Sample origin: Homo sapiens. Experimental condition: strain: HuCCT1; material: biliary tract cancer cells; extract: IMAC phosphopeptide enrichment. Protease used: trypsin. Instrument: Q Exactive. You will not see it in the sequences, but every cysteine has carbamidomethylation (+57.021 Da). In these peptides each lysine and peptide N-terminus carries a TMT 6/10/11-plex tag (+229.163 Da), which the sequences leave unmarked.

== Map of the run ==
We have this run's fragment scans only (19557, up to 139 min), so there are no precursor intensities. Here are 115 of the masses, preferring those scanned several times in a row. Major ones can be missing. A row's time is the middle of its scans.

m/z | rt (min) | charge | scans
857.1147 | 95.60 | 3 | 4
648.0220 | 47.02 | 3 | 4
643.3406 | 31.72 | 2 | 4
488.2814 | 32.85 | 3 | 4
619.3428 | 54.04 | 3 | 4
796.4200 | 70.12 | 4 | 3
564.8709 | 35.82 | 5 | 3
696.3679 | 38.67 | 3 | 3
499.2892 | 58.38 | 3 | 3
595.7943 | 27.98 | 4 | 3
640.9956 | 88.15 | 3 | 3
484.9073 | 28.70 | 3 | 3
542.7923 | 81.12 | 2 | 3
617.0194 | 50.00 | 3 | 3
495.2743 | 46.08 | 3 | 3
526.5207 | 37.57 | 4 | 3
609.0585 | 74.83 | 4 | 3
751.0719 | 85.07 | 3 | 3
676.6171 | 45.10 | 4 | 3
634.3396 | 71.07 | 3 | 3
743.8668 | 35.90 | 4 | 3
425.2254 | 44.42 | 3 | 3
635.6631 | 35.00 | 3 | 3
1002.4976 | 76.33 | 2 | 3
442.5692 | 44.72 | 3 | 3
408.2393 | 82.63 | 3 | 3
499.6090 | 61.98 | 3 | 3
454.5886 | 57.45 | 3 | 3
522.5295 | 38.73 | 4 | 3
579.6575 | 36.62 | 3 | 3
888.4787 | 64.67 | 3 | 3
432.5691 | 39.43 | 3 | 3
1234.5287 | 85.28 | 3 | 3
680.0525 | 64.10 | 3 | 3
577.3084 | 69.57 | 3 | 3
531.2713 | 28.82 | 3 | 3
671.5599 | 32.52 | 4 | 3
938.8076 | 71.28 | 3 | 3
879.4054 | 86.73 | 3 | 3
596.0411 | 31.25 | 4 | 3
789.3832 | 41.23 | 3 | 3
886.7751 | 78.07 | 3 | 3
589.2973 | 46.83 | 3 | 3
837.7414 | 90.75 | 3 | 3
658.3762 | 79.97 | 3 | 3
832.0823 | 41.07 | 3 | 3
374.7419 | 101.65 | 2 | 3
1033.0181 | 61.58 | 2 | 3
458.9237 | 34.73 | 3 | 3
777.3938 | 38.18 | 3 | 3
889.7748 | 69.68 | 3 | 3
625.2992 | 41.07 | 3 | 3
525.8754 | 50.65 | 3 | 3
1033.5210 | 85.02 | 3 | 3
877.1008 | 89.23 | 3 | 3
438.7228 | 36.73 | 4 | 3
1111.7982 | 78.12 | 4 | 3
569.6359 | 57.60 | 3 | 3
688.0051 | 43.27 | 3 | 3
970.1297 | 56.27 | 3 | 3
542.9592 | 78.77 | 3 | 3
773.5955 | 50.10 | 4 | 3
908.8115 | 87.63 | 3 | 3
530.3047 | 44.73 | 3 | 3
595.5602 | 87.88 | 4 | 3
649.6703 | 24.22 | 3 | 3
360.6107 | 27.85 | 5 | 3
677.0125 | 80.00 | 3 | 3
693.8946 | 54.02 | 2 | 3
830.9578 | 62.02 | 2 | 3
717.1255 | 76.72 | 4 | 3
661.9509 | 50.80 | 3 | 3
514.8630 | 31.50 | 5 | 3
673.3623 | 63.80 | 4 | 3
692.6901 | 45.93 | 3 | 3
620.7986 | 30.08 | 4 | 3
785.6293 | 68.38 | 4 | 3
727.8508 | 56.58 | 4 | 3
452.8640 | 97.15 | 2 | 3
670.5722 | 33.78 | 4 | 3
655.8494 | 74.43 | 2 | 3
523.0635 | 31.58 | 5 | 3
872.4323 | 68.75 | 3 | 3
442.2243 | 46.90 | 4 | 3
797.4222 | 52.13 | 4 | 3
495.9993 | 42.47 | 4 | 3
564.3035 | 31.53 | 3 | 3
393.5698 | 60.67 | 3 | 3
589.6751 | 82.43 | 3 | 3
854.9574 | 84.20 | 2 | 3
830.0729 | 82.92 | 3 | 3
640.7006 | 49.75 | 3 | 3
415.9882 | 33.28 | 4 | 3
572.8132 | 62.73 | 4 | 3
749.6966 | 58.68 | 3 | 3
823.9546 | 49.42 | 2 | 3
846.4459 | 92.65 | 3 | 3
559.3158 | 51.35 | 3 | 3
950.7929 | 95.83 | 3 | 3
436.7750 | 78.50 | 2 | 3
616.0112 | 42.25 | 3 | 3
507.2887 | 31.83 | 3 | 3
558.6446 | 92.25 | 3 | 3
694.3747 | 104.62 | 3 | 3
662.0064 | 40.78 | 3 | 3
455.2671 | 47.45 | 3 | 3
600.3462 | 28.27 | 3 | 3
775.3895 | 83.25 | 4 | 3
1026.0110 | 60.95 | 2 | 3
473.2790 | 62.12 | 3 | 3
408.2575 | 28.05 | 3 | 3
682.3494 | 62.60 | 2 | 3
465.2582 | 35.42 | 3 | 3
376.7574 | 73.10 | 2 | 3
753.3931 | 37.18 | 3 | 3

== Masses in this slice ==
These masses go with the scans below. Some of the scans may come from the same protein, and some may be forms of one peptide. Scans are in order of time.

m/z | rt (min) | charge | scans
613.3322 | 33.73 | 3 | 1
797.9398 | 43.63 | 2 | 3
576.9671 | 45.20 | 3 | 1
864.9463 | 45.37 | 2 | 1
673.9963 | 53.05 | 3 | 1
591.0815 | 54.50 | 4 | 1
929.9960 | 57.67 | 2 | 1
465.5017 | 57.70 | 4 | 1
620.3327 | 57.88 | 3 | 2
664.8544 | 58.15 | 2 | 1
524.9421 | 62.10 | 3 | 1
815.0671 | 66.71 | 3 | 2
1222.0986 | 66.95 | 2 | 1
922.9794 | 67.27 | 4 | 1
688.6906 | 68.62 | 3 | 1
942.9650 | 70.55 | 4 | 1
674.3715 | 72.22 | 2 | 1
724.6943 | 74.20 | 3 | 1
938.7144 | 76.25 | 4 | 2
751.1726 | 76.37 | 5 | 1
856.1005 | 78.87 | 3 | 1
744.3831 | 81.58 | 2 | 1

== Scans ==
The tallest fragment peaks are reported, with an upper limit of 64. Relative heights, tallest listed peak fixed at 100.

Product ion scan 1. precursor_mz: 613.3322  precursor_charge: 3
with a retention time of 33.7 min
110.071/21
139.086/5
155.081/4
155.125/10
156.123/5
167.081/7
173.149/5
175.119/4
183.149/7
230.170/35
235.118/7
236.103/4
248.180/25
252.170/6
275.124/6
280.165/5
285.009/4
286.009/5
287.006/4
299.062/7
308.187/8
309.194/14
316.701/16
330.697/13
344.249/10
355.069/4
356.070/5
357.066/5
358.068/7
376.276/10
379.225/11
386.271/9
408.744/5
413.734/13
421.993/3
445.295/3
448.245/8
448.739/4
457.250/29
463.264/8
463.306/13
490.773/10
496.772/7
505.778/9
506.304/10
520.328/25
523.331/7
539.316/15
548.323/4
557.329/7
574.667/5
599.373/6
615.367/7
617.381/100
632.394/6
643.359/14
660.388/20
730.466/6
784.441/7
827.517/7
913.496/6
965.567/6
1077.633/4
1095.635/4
Possible peptides:
  RHHPS[+79.9663]SPLPGSK (moderate, 70%)
  RHHPSS[+79.9663]PLPGSK (very weak, 25%)
Localization is not certain.
Fragment annotation for the first candidate:
  110.071 imm(H)
  155.081 internal PG
  230.170 tag ion
  235.118 internal HP
  275.124 internal HH
  309.194 y_4 2+
  330.697 b_3 2+
  376.276 y_1
  379.225 b_4 2+
  386.271 b_1
  413.734 b_5-H3PO4 2+
  445.295 y_2-H2O
  457.250 b_6-H3PO4 2+
  463.306 y_2
  505.778 b_7-H3PO4 2+
  506.304 b_2-NH3
  520.328 y_3
  523.331 b_2
  599.373 y_4-H2O
  617.381 y_4
  632.394 a_3
  643.359 b_3-NH3
  660.388 b_3
  730.466 y_5
  827.517 y_6
  913.496 b_6-H3PO4

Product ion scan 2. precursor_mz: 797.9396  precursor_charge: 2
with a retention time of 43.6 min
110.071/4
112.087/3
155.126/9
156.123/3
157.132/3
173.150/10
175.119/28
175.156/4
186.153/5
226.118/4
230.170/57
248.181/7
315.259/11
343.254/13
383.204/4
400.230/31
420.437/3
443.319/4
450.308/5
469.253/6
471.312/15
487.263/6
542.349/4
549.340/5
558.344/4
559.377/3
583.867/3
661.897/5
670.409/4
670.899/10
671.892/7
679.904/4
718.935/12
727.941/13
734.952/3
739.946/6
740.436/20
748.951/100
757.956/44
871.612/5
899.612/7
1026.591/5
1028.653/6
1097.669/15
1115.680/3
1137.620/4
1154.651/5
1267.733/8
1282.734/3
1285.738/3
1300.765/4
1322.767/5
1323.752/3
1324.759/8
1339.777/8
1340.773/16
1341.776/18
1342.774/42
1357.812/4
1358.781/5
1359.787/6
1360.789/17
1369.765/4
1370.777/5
Possible peptides:
  LQAKES[+79.9663]PQR (very strong, 99%)
Fragment annotation:
  112.087 imm(R-NH3)
  175.119 y_1
  230.170 tag ion
  315.259 a_1
  343.254 b_1
  383.204 y_3-NH3
  400.230 y_3
  443.319 a_2
  450.308 b_4 2+
  469.253 y_4-H3PO4
  471.312 b_2
  542.349 b_3
  549.340 b_6-H3PO4 2+
  558.344 internal AKE
  661.897 b_8-H3PO4 2+
  748.951 p-H3PO4 2+
  871.612 a_4
  899.612 b_4
  1026.591 y_7-H3PO4
  1028.653 b_5
  1097.669 b_6-H3PO4
  1154.651 y_8-H3PO4

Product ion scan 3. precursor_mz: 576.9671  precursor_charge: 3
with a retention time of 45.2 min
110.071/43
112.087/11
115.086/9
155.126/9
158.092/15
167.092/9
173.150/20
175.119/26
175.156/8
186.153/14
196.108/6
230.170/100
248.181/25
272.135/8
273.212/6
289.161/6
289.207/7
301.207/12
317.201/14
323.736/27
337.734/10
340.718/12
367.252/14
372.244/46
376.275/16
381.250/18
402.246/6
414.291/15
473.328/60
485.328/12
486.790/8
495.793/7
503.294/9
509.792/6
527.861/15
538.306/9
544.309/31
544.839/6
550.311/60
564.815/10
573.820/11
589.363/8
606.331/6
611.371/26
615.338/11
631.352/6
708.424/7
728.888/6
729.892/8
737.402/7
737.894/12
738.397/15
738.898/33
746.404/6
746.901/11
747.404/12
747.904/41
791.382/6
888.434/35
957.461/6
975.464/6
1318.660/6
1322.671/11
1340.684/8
Possible peptides:
  SKS[+79.9663]PCQTLGGR (very strong, 98%)
Fragment annotation:
  112.087 imm(R-NH3)
  158.092 y_1-NH3
  175.119 y_1
  230.170 tag ion
  272.135 y_3-NH3
  289.161 y_3
  289.207 a_1
  317.201 b_1
  337.734 b_2 2+
  372.244 b_3-H3PO4 2+
  402.246 y_4
  503.294 y_5
  544.309 p-H3PO4 3+
  564.815 b_6-H3PO4 2+
  615.338 b_7-H3PO4 2+
  631.352 y_6
  791.382 y_7
  888.434 y_8
  957.461 y_9-H3PO4

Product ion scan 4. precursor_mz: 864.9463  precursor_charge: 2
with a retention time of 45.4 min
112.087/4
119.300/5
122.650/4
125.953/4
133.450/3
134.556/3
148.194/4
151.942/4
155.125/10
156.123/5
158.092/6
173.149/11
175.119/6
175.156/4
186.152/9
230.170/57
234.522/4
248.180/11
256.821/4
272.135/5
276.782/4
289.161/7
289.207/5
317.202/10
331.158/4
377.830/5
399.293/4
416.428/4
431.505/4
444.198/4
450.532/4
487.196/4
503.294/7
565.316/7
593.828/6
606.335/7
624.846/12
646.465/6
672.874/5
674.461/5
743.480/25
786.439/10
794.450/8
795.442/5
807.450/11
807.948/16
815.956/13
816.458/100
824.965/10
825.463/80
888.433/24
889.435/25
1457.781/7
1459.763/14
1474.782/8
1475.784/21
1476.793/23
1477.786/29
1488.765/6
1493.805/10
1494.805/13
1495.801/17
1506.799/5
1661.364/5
Same neutral mass as scan 3, in a different charge state and at about the same time. Recurring here: that scan's b_1, y_1, y_3, y_5 and y_8.
Possible peptides:
  SKS[+79.9663]PCQTLGGR (very strong, 99%)
Fragment annotation:
  112.087 imm(R-NH3)
  158.092 y_1-NH3
  175.119 y_1
  230.170 tag ion
  272.135 y_3-NH3
  289.161 y_3
  289.207 a_1
  317.202 b_1
  503.294 y_5
  646.465 a_2
  674.461 b_2
  743.480 b_3-H3PO4
  815.956 p-H3PO4 2+
  888.433 y_8
  889.435 y_8 M+1

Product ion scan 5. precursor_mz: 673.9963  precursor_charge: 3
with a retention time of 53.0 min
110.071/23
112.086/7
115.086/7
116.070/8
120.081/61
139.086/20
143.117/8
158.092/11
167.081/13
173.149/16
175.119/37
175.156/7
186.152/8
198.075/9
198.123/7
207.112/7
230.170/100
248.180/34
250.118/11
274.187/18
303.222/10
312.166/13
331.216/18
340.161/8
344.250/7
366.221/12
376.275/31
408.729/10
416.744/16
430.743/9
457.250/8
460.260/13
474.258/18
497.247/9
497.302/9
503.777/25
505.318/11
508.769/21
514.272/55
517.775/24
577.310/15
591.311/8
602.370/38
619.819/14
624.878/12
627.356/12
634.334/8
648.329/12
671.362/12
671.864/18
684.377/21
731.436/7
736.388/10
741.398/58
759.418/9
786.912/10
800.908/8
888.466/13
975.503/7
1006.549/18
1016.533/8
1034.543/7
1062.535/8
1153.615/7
Possible peptides:
  RQSSATSSFGGLGGGS[+79.9663]VR (very strong, 99%)
Fragment annotation:
  112.086 imm(R-NH3)
  120.081 imm(F)
  158.092 y_1-NH3
  175.119 y_1
  230.170 tag ion
  274.187 y_2
  430.743 b_6 2+
  457.250 y_5-H3PO4
  474.258 b_7 2+
  497.302 b_2-NH3
  508.769 b_8-H2O 2+
  514.272 y_6-H3PO4
  517.775 b_8 2+
  591.311 b_9 2+
  619.819 b_10 2+
  627.356 y_7-H3PO4
  648.329 b_11 2+
  671.362 b_4-NH3
  684.377 y_8-H3PO4
  741.398 y_9-H3PO4
  888.466 y_10-H3PO4
  975.503 y_11-H3PO4
  1006.549 a_8
  1016.533 b_8-H2O
  1034.543 b_8
  1062.535 y_12-H3PO4

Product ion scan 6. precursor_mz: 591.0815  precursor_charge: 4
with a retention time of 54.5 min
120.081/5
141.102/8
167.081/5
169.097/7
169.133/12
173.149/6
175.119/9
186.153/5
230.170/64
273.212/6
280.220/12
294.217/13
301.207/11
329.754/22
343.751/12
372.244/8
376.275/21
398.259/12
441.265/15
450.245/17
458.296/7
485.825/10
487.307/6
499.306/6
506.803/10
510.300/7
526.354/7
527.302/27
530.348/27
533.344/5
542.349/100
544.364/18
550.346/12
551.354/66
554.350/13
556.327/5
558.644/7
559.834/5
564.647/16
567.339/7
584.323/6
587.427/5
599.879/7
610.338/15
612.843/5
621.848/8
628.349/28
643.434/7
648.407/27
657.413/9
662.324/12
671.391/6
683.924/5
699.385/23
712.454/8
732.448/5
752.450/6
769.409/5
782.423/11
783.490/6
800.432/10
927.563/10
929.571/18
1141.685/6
Possible peptides: no peptide assigned

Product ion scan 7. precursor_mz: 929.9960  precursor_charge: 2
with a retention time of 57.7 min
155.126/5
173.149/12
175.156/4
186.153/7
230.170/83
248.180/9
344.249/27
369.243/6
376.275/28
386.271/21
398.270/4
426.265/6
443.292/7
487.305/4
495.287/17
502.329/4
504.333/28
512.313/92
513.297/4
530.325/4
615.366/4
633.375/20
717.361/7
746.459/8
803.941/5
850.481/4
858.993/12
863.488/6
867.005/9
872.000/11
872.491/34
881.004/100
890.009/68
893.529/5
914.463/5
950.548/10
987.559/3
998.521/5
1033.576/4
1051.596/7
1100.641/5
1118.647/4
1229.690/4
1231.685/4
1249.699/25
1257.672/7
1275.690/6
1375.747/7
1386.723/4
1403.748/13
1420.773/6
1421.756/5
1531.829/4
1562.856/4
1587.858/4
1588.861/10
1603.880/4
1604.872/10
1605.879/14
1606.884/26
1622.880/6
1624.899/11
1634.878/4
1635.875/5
Possible peptides:
  RGS[+79.9663]PTTGFIEQK (weak, 50%)
  RGSPT[+79.9663]TGFIEQK (weak, 45%)
  RGSPTT[+79.9663]GFIEQK (very weak, 5%)
Localization is not certain.
Fragment annotation for the first candidate:
  230.170 tag ion
  376.275 y_1
  386.271 b_1
  426.265 b_2-NH3
  443.292 b_2
  487.305 y_2-NH3
  504.333 y_2
  512.313 b_3-H3PO4
  615.366 y_3-H2O
  633.375 y_3
  746.459 y_4
  881.004 p-H3PO4 2+
  893.529 y_5
  950.548 y_6
  1033.576 y_7-H2O
  1051.596 y_7
  1231.685 y_9-H2O
  1249.699 y_9
  1257.672 b_10-H3PO4
  1375.747 y_11-H3PO4

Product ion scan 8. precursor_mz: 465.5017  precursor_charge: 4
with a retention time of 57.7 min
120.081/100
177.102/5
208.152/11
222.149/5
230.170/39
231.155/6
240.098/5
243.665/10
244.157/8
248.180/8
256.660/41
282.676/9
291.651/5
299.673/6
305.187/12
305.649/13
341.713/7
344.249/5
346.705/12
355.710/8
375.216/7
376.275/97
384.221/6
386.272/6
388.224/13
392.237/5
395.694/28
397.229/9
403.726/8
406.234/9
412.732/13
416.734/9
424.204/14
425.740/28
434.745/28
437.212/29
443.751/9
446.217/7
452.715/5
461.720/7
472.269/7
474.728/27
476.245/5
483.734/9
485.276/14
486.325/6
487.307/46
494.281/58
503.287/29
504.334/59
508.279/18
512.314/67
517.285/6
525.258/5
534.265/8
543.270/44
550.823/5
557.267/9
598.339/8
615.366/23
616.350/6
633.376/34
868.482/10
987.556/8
Possible peptides:
  RGS[+79.9663]PTTGFIEQK (very strong, 99%)
Fragment annotation:
  120.081 imm(F)
  222.149 b_2 2+
  230.170 tag ion
  244.157 y_2-NH3 2+
  256.660 b_3-H3PO4 2+
  305.187 b_4-H3PO4 2+
  305.649 b_3 2+
  355.710 b_5-H3PO4 2+
  376.275 y_1
  386.272 b_1
  395.694 b_5-H2O 2+
  406.234 b_6-H3PO4 2+
  434.745 b_7-H3PO4 2+
  446.217 b_6-H2O 2+
  474.728 b_7-H2O 2+
  483.734 b_7 2+
  486.325 y_2-H2O
  487.307 y_2-NH3
  504.334 y_2
  508.279 b_8-H3PO4 2+
  512.314 b_3-H3PO4
  557.267 b_8 2+
  615.366 y_3-H2O
  616.350 y_3-NH3
  633.376 y_3
  868.482 b_7-H3PO4

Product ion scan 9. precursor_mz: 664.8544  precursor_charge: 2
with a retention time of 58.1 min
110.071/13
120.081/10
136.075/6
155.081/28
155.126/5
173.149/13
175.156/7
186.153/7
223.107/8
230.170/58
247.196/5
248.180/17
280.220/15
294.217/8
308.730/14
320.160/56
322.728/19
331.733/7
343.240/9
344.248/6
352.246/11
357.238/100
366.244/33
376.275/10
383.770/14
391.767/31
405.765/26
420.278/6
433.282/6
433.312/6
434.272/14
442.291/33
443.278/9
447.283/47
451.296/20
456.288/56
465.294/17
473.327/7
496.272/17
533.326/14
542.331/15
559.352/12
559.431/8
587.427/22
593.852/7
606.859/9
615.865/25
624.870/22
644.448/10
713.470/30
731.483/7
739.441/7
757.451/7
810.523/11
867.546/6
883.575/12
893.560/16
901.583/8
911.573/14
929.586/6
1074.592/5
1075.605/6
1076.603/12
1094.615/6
Possible peptides:
  KGSPT[+79.9663]PGF (weak, 55%)
  KGS[+79.9663]PTPGF (weak, 45%)
Localization is not certain.
Fragment annotation for the first candidate:
  120.081 imm(F)
  223.107 y_2
  230.170 tag ion
  320.160 y_3
  405.765 b_4-H2O 2+
  456.288 b_5-H3PO4 2+
  496.272 b_5-H2O 2+
  533.326 b_7-H3PO4 2+
  559.431 a_1
  587.427 b_1
  615.865 p-H3PO4 2+
  644.448 b_2
  713.470 b_3-H2O
  731.483 b_3
  810.523 b_4-H2O
  911.573 b_5-H3PO4

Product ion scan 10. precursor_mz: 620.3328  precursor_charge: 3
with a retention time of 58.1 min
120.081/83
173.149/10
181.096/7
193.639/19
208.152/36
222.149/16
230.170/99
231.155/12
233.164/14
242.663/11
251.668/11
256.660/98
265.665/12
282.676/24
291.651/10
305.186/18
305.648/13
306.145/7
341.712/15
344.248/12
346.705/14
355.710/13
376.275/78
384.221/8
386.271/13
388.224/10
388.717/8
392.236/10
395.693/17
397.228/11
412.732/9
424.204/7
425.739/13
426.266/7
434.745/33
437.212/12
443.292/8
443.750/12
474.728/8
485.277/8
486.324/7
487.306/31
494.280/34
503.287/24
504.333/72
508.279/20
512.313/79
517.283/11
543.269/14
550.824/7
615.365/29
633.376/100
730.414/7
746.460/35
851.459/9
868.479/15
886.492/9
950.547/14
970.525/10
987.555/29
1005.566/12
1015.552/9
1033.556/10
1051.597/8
Same neutral mass as scan 8, at another charge and at about the same time. Recurring here: that scan's b_1, b_2 2+, b_3 2+, y_1, y_2 and y_3.
Possible peptides:
  RGS[+79.9663]PTTGFIEQK (very strong, 99%)
Fragment annotation:
  120.081 imm(F)
  193.639 b_1 2+
  222.149 b_2 2+
  230.170 tag ion
  256.660 b_3-H3PO4 2+
  305.186 b_4-H3PO4 2+
  305.648 b_3 2+
  306.145 internal TGF
  355.710 b_5-H3PO4 2+
  376.275 y_1
  386.271 b_1
  395.693 b_5-H2O 2+
  426.266 b_2-NH3
  434.745 b_7-H3PO4 2+
  443.292 b_2
  474.728 b_7-H2O 2+
  486.324 y_2-H2O
  487.306 y_2-NH3
  504.333 y_2
  508.279 b_8-H3PO4 2+
  512.313 b_3-H3PO4
  615.365 y_3-H2O
  633.376 y_3
  746.460 y_4
  868.479 b_7-H3PO4
  950.547 y_6
  1015.552 b_8-H3PO4
  1051.597 y_7

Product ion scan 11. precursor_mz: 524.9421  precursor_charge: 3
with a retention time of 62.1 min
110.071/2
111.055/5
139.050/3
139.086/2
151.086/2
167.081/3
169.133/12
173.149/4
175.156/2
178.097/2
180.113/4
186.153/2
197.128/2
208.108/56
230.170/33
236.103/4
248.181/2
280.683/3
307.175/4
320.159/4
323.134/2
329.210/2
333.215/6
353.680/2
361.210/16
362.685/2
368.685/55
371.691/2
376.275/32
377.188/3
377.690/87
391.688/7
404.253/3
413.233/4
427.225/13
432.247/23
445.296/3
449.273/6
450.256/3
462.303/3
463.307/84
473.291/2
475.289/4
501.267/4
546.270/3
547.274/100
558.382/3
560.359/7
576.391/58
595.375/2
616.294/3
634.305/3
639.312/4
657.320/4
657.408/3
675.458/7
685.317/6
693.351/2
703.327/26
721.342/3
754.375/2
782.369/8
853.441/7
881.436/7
Possible peptides: unidentified

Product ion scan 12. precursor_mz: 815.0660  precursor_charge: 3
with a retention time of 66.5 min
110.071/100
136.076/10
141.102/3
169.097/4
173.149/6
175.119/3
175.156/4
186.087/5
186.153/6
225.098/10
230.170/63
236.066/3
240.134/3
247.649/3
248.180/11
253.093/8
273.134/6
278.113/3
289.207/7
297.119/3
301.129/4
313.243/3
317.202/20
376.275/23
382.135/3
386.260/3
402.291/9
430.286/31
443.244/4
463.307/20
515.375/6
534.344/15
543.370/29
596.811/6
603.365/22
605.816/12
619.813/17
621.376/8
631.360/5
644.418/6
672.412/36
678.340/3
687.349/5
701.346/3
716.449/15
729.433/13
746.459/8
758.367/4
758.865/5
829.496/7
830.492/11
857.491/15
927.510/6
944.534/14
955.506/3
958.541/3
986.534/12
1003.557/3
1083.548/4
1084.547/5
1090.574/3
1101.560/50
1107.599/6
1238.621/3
Possible peptides:
  SLLEGQEDHYNNLS[+79.9663]ASK (very strong, 99%)
Fragment annotation:
  110.071 imm(H)
  136.076 imm(Y)
  186.087 internal GQ
  225.098 internal DH-CO
  230.170 tag ion
  253.093 internal DH
  273.134 internal HY-CO
  278.113 internal YN
  289.207 a_1
  301.129 internal HY
  317.202 b_1
  376.275 y_1
  382.135 internal EDH
  402.291 a_2
  430.286 b_2
  463.307 y_2
  515.375 a_3
  534.344 y_3
  543.370 b_3
  603.365 y_4-H3PO4
  619.813 b_9 2+
  644.418 a_4
  672.412 b_4
  701.346 y_4
  716.449 y_5-H3PO4
  729.433 b_5
  758.367 b_11 2+
  758.865 b_11 2+ M+1
  829.496 a_6
  830.492 y_6-H3PO4
  857.491 b_6
  944.534 y_7-H3PO4
  958.541 a_7
  986.534 b_7
  1083.548 b_8-H2O
  1084.547 b_8-H2O M+1
  1101.560 b_8
  1107.599 y_8-H3PO4
  1238.621 b_9

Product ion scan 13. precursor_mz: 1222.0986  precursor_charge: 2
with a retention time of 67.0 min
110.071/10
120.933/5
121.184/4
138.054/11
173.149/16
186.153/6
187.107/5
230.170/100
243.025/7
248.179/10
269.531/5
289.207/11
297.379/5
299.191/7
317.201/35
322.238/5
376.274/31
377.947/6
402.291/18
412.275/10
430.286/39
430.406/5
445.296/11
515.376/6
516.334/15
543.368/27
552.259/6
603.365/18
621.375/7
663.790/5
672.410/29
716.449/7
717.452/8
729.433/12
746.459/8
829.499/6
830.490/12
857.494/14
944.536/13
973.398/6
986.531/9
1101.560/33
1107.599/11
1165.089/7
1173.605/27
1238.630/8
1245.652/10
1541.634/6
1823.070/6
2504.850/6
The same neutral mass as scan 12, at another charge. A modification may sit on another residue here, which would move the fragments between the two sites. The peaks in common include scan 12's b_3, b_4, b_5, b_6, b_7, b_8, b_9 and y_1.
Possible peptides:
  SLLEGQEDHYNNLSAS[+79.9663]K (very strong, 98%)
Fragment annotation:
  110.071 imm(H)
  230.170 tag ion
  289.207 a_1
  317.201 b_1
  376.274 y_1
  402.291 a_2
  412.275 b_2-H2O
  430.286 b_2
  445.296 y_2-H3PO4
  515.376 a_3
  516.334 y_3-H3PO4
  543.368 b_3
  603.365 y_4-H3PO4
  672.410 b_4
  716.449 y_5-H3PO4
  729.433 b_5
  829.499 a_6
  830.490 y_6-H3PO4
  857.494 b_6
  944.536 y_7-H3PO4
  986.531 b_7
  1101.560 b_8
  1107.599 y_8-H3PO4
  1238.630 b_9

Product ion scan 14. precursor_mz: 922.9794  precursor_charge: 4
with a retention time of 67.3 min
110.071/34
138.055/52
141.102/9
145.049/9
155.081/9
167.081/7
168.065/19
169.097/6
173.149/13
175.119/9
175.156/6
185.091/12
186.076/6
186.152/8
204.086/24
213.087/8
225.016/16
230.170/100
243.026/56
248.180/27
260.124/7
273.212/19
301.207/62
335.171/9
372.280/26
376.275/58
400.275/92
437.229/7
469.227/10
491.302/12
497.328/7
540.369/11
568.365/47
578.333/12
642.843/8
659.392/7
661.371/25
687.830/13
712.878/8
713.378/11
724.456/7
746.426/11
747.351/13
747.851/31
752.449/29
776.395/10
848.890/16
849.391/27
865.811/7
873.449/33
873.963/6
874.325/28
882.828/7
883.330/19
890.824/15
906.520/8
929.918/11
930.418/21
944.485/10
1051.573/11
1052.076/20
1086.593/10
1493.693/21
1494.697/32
Possible peptides:
  AVPAPSPGPTHNS[+79.9663]PELGRPPAAGVLAPDM[+15.9949]SDK with an M+1 precursor (moderate, 70%)
  AVPAPSPGPT[+79.9663]HNSPELGRPPAAGVLAPDM[+15.9949]SDK with an M+1 precursor (very weak, 15%)
Localization is not certain.
Fragment annotation for the first candidate:
  110.071 imm(H)
  230.170 tag ion
  273.212 a_1
  301.207 b_1
  372.280 a_2
  376.275 y_1
  400.275 b_2
  437.229 y_6-CH4SO 2+
  469.227 y_6 2+
  491.302 y_2
  497.328 b_3
  540.369 a_4
  568.365 b_4
  578.333 y_3
  661.371 y_4-CH4SO
  712.878 b_13-H3PO4 2+
  713.378 b_13-H3PO4 2+ M+1
  724.456 a_6
  752.449 b_6
  776.395 y_5-CH4SO
  873.449 y_6-CH4SO
  906.520 b_8
  944.485 y_7-CH4SO

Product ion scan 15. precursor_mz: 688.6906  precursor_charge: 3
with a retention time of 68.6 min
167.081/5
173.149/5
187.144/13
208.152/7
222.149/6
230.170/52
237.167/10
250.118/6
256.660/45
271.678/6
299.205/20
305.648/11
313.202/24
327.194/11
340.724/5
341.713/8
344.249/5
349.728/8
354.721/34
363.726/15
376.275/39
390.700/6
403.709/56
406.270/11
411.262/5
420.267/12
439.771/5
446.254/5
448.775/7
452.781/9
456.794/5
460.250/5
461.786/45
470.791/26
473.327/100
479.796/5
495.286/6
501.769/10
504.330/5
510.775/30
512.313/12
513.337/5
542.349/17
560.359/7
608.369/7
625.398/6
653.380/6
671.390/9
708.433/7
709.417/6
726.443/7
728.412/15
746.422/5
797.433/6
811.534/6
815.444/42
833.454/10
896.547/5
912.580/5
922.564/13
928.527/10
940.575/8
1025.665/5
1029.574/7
Possible peptides:
  RGS[+79.9663]LTLTISGES[+79.9663]PK (moderate, 80%)
  RGS[+79.9663]LTLTIS[+79.9663]GESPK (very weak, 20%)
Localization is not certain.
Fragment annotation for the first candidate:
  222.149 b_2 2+
  230.170 tag ion
  237.167 y_2 2+
  256.660 b_3-H3PO4 2+
  271.678 y_3-H3PO4 2+
  305.648 b_3 2+
  313.202 b_4-H3PO4 2+
  363.726 b_5-H3PO4 2+
  376.275 y_1
  403.709 b_5-H2O 2+
  420.267 b_6-H3PO4 2+
  460.250 b_6-H2O 2+
  470.791 b_7-H3PO4 2+
  473.327 y_2
  510.775 b_7-H2O 2+
  512.313 b_3-H3PO4
  542.349 y_3-H3PO4
  625.398 b_4-H3PO4
  671.390 y_4-H3PO4
  726.443 b_5-H3PO4
  728.412 y_5-H3PO4
  815.444 y_6-H3PO4
  928.527 y_7-H3PO4
  940.575 b_7-H3PO4
  1029.574 y_8-H3PO4

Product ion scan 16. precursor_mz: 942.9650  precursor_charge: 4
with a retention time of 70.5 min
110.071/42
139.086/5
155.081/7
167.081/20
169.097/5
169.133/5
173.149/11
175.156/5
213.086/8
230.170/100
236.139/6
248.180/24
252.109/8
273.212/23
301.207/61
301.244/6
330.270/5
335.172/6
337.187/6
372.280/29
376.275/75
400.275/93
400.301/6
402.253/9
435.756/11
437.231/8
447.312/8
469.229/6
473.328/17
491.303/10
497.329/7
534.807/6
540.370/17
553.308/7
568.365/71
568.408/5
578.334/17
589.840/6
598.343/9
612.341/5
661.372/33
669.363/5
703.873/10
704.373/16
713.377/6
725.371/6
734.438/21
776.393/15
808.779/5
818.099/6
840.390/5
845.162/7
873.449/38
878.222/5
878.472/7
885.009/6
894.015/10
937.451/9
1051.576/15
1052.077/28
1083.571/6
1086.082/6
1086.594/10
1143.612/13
Possible peptides:
  AVPAPS[+79.9663]PGPTHNS[+79.9663]PELGRPPAAGVLAPDM[+15.9949]SDK with an M+1 precursor (strong, 85%)
Fragment annotation:
  110.071 imm(H)
  155.081 internal PG
  169.097 internal PA
  213.086 internal PD
  230.170 tag ion
  252.109 internal HN
  273.212 a_1
  301.207 b_1
  337.187 internal PPAA
  372.280 a_2
  376.275 y_1
  400.275 b_2
  437.231 y_6-CH4SO 2+
  469.229 y_6 2+
  491.303 y_2
  497.329 b_3
  540.370 a_4
  553.308 internal PELGR
  568.365 b_4
  578.334 y_3
  612.341 b_11-H3PO4 2+
  661.372 y_4-CH4SO
  669.363 b_12-H3PO4 2+
  725.371 y_4
  734.438 b_6-H3PO4
  776.393 y_5-CH4SO
  840.390 y_5
  873.449 y_6-CH4SO
  937.451 y_6
  1051.576 y_19-CH4SO 2+
  1052.077 y_19-CH4SO 2+ M+1
  1083.571 y_19 2+

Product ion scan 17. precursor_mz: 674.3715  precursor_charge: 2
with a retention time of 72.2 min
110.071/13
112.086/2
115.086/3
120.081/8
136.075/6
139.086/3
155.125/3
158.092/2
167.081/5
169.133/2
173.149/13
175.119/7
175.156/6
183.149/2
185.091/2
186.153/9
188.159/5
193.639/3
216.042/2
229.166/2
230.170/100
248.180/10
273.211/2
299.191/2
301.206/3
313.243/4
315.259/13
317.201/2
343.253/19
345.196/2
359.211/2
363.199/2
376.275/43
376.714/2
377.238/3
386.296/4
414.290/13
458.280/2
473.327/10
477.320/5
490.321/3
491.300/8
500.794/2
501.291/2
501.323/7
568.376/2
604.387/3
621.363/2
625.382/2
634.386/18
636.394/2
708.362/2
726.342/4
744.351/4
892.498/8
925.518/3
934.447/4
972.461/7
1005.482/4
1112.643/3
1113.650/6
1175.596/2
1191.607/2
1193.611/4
Possible peptides:
  LASY[+79.9663]LDK (very strong, 99%)
Fragment annotation:
  136.075 imm(Y)
  216.042 imm(Y(ph))
  230.170 tag ion
  315.259 a_1
  343.253 b_1
  376.275 y_1
  386.296 a_2
  414.290 b_2
  473.327 a_3
  491.300 y_2
  501.323 b_3
  604.387 y_3
  625.382 p-H3PO4 2+
  726.342 b_4-H2O
  744.351 b_4
  934.447 y_5
  972.461 b_6
  1005.482 y_6

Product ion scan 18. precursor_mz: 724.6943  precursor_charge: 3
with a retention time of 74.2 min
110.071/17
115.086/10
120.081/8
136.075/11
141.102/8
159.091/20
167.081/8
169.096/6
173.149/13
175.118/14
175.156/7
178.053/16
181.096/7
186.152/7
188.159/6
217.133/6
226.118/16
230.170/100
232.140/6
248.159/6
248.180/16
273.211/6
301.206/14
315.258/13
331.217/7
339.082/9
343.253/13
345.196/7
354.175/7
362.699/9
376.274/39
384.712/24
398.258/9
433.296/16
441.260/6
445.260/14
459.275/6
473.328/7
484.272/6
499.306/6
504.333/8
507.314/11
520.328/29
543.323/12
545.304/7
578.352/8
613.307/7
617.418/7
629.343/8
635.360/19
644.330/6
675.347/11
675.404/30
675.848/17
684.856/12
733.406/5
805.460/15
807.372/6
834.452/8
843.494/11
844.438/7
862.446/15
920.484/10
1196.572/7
Possible peptides: no confident match

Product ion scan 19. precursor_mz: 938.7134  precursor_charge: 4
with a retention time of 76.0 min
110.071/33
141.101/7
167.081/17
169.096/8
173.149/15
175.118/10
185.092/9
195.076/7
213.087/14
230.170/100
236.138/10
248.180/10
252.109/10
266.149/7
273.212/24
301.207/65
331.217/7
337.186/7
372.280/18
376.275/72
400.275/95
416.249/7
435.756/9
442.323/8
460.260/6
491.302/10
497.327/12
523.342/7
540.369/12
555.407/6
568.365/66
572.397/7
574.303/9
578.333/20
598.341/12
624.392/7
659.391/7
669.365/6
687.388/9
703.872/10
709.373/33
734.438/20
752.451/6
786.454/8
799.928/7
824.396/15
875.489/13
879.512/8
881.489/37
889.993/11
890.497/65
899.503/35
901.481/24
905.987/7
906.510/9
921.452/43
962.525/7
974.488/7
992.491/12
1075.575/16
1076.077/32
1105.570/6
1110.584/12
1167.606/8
Possible peptides:
  AVPAPSPGPT[+79.9663]HNS[+79.9663]PELGRPPAAGVLAPDMSDK (weak, 50%)
  AVPAPS[+79.9663]PGPTHNS[+79.9663]PELGRPPAAGVLAPDMSDK (weak, 45%)
Localization is not certain.
Fragment annotation for the first candidate:
  110.071 imm(H)
  141.101 internal PA-CO
  167.081 internal PS-H2O
  169.096 internal PA
  185.092 internal PS
  213.087 internal PD
  230.170 tag ion
  252.109 internal HN
  266.149 internal PAP
  273.212 a_1
  301.207 b_1
  337.186 internal PPAA
  372.280 a_2
  376.275 y_1
  400.275 b_2
  491.302 y_2
  497.327 b_3
  540.369 a_4
  568.365 b_4
  578.333 y_3
  669.365 b_12-H3PO4 2+
  709.373 y_4
  734.438 b_6-H2O
  752.451 b_6
  824.396 y_5
  905.987 y_16 2+
  921.452 y_6
  962.525 y_17 2+
  974.488 y_7-H2O
  992.491 y_7
  1075.575 y_19 2+
  1076.077 y_19 2+ M+1
  1105.570 y_8

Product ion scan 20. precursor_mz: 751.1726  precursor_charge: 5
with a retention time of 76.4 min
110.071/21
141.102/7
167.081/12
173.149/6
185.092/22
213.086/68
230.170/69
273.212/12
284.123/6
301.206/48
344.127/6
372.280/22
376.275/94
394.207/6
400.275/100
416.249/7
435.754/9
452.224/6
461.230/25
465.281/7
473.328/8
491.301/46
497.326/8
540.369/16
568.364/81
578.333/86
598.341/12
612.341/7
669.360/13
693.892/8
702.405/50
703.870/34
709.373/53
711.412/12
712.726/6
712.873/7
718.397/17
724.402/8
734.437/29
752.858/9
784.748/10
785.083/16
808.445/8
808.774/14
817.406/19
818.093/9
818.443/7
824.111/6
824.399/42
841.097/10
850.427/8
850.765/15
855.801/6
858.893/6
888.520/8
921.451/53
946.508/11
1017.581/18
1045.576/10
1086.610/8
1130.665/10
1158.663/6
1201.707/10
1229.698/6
Possible peptides:
  AVPAPS[+79.9663]PGPTHNS[+79.9663]PELGRPPAAGVLAPDMSDK (very strong, 98%)
Fragment annotation:
  110.071 imm(H)
  185.092 internal PD-CO
  213.086 internal PD
  230.170 tag ion
  273.212 a_1
  284.123 internal APD
  301.206 b_1
  344.127 internal PDM
  372.280 a_2
  376.275 y_1
  394.207 internal PPAAG
  400.275 b_2
  452.224 y_6-H2O 2+
  461.230 y_6 2+
  491.301 y_2
  497.326 b_3
  540.369 a_4
  568.364 b_4
  578.333 y_3
  612.341 b_11-H3PO4 2+
  669.360 b_12-H3PO4 2+
  709.373 y_4
  734.437 b_6-H3PO4
  752.858 b_13-H3PO4 2+
  824.399 y_5
  921.451 y_6
  1086.610 b_10-H3PO4

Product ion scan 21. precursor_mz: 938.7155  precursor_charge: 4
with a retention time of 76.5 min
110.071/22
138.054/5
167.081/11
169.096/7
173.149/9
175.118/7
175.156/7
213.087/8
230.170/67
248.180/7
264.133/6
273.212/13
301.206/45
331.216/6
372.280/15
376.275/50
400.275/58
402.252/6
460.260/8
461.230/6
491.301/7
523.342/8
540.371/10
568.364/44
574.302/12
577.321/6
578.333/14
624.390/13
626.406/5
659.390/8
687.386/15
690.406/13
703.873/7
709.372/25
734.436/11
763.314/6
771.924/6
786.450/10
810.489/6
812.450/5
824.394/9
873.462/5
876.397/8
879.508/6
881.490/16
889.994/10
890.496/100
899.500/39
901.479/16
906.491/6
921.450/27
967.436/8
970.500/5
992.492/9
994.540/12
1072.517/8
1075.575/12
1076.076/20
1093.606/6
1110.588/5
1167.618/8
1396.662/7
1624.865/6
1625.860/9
The same neutral mass as scan 20, in a different charge state and at about the same time. The peaks in common include scan 20's b_4, y_1, y_2, y_3, y_4, y_5, y_6 and y_6 2+.
Possible peptides:
  AVPAPS[+79.9663]PGPTHNS[+79.9663]PELGRPPAAGVLAPDMSDK (moderate, 75%)
  AVPAPS[+79.9663]PGPT[+79.9663]HNSPELGRPPAAGVLAPDMSDK (very weak, 10%)
Localization is not certain.
Fragment annotation for the first candidate:
  110.071 imm(H)
  230.170 tag ion
  273.212 a_1
  301.206 b_1
  372.280 a_2
  376.275 y_1
  400.275 b_2
  461.230 y_6 2+
  491.301 y_2
  540.371 a_4
  568.364 b_4
  578.333 y_3
  709.372 y_4
  734.436 b_6-H3PO4
  824.394 y_5
  921.450 y_6
  992.492 y_7
  1075.575 y_19 2+
  1076.076 y_19 2+ M+1

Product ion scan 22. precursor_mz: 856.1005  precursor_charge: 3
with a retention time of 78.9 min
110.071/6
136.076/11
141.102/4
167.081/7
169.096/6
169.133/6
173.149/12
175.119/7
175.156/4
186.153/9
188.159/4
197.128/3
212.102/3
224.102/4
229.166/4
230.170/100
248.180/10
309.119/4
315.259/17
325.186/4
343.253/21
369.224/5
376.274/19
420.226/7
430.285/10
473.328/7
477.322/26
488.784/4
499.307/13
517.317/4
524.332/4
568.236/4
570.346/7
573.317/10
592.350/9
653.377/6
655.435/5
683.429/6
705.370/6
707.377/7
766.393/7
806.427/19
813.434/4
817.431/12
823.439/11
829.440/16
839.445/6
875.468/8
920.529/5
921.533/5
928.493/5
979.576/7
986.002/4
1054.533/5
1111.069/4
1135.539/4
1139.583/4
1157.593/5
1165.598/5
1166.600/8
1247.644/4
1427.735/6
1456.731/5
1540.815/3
Possible peptides:
  LSSAT[+79.9663]AN[+0.9840]ALYSSNLRDDTK (moderate, 75%)
  LSSAT[+79.9663]ANALYSSNLRDDTK with an M+1 precursor (very weak, 10%)
The 1 Da shift has two readings: isotope or deamidation.
Fragment annotation for the first candidate:
  136.076 imm(Y)
  230.170 tag ion
  315.259 a_1
  343.253 b_1
  376.274 y_1
  430.285 b_2
  477.322 y_2
  488.784 y_6 2+
  499.307 b_3-H2O
  517.317 b_3
  570.346 b_4-H2O
  592.350 y_3
  705.370 y_10-H2O 2+
  707.377 y_4
  806.427 y_12 2+
  823.439 p-H3PO4 3+
  928.493 b_8-H3PO4
  1247.644 y_9-NH3
  1427.735 y_10
  1540.815 y_11

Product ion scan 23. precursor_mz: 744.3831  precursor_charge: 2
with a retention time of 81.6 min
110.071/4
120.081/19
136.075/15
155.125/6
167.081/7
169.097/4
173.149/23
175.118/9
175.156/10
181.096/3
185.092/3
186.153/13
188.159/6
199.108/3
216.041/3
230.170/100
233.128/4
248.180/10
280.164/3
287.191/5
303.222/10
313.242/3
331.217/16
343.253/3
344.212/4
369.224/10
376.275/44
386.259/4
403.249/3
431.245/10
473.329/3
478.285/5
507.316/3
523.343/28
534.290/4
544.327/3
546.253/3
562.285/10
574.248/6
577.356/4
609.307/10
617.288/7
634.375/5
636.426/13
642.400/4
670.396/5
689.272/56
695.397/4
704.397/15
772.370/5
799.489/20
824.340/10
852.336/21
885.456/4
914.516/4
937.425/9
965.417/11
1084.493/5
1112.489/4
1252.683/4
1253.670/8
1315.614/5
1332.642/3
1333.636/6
Possible peptides:
  TY[+79.9663]DYLFK (very strong, 99%)
Fragment annotation:
  120.081 imm(F)
  136.075 imm(Y)
  216.041 imm(Y(ph))
  230.170 tag ion
  303.222 a_1
  331.217 b_1
  376.275 y_1
  523.343 y_2
  546.253 a_2
  574.248 b_2
  636.426 y_3
  689.272 b_3
  695.397 p-H3PO4 2+
  799.489 y_4
  824.340 a_4
  852.336 b_4
  914.516 y_5
  937.425 a_5
  965.417 b_5
  1084.493 a_6
  1112.489 b_6

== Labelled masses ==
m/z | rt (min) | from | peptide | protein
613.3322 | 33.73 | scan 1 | RHHPS[+79.9663]SPLPGSK (site uncertain) | KANSL3
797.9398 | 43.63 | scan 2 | LQAKES[+79.9663]PQR | WDR43
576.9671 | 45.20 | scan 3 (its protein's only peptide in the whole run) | SKS[+79.9663]PCQTLGGR | TINF2 (rests on one peptide)
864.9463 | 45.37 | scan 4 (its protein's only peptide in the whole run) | SKS[+79.9663]PCQTLGGR | TINF2 (rests on one peptide)
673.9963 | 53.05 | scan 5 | RQSSATSSFGGLGGGS[+79.9663]VR | KRT19 (or a close relative)
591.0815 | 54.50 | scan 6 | unassigned | -
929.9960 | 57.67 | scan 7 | RGS[+79.9663]PTTGFIEQK (site uncertain) | FAM83H
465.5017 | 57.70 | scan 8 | RGS[+79.9663]PTTGFIEQK | FAM83H
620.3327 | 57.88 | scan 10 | RGS[+79.9663]PTTGFIEQK | FAM83H
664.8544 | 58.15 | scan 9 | KGSPT[+79.9663]PGF (site uncertain) | FAM83H
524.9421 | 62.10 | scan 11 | unassigned | -
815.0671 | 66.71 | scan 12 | SLLEGQEDHYNNLS[+79.9663]ASK | KRT19 (or a close relative)
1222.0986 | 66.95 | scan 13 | SLLEGQEDHYNNLSAS[+79.9663]K | KRT19 (or a close relative)
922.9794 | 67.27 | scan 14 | AVPAPSPGPTHNS[+79.9663]PELGRPPAAGVLAPDM[+15.9949]SDK with an M+1 precursor (site uncertain) | FAM83H
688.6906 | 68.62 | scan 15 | RGS[+79.9663]LTLTISGES[+79.9663]PK (site uncertain) | FAM83H
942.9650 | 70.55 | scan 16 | AVPAPS[+79.9663]PGPTHNS[+79.9663]PELGRPPAAGVLAPDM[+15.9949]SDK with an M+1 precursor | FAM83H
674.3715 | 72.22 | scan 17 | LASY[+79.9663]LDK | KRT19 (or a close relative)
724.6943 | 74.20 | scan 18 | unassigned | -
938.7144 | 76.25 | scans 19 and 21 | AVPAPS[+79.9663]PGPTHNS[+79.9663]PELGRPPAAGVLAPDMSDK (site uncertain) | FAM83H
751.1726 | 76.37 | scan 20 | AVPAPS[+79.9663]PGPTHNS[+79.9663]PELGRPPAAGVLAPDMSDK | FAM83H
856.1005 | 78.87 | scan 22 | LSSAT[+79.9663]AN[+0.9840]ALYSSNLRDDTK (uncertain) | FAM83H
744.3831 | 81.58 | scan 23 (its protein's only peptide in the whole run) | TY[+79.9663]DYLFK | RAB8B (or a close relative) (rests on one peptide)

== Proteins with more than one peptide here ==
- Scans 5, 12, 13 and 17: 3 peptides of Keratin, type I cytoskeletal 19 (KRT19, P08727). These scans cover residues 7-24, 91-97 and 382-398 of its 400 residues. 1 of the peptides could also come from a close relative.
- Scans 7, 8, 9, 10, 14, 15, 16, 19, 20, 21 and 22: 5 peptides of Protein FAM83H (FAM83H, Q6ZRV2). These scans cover residues 879-886, 890-901, 934-947, 1023-1041 and 1056-1087 of its 1179 residues.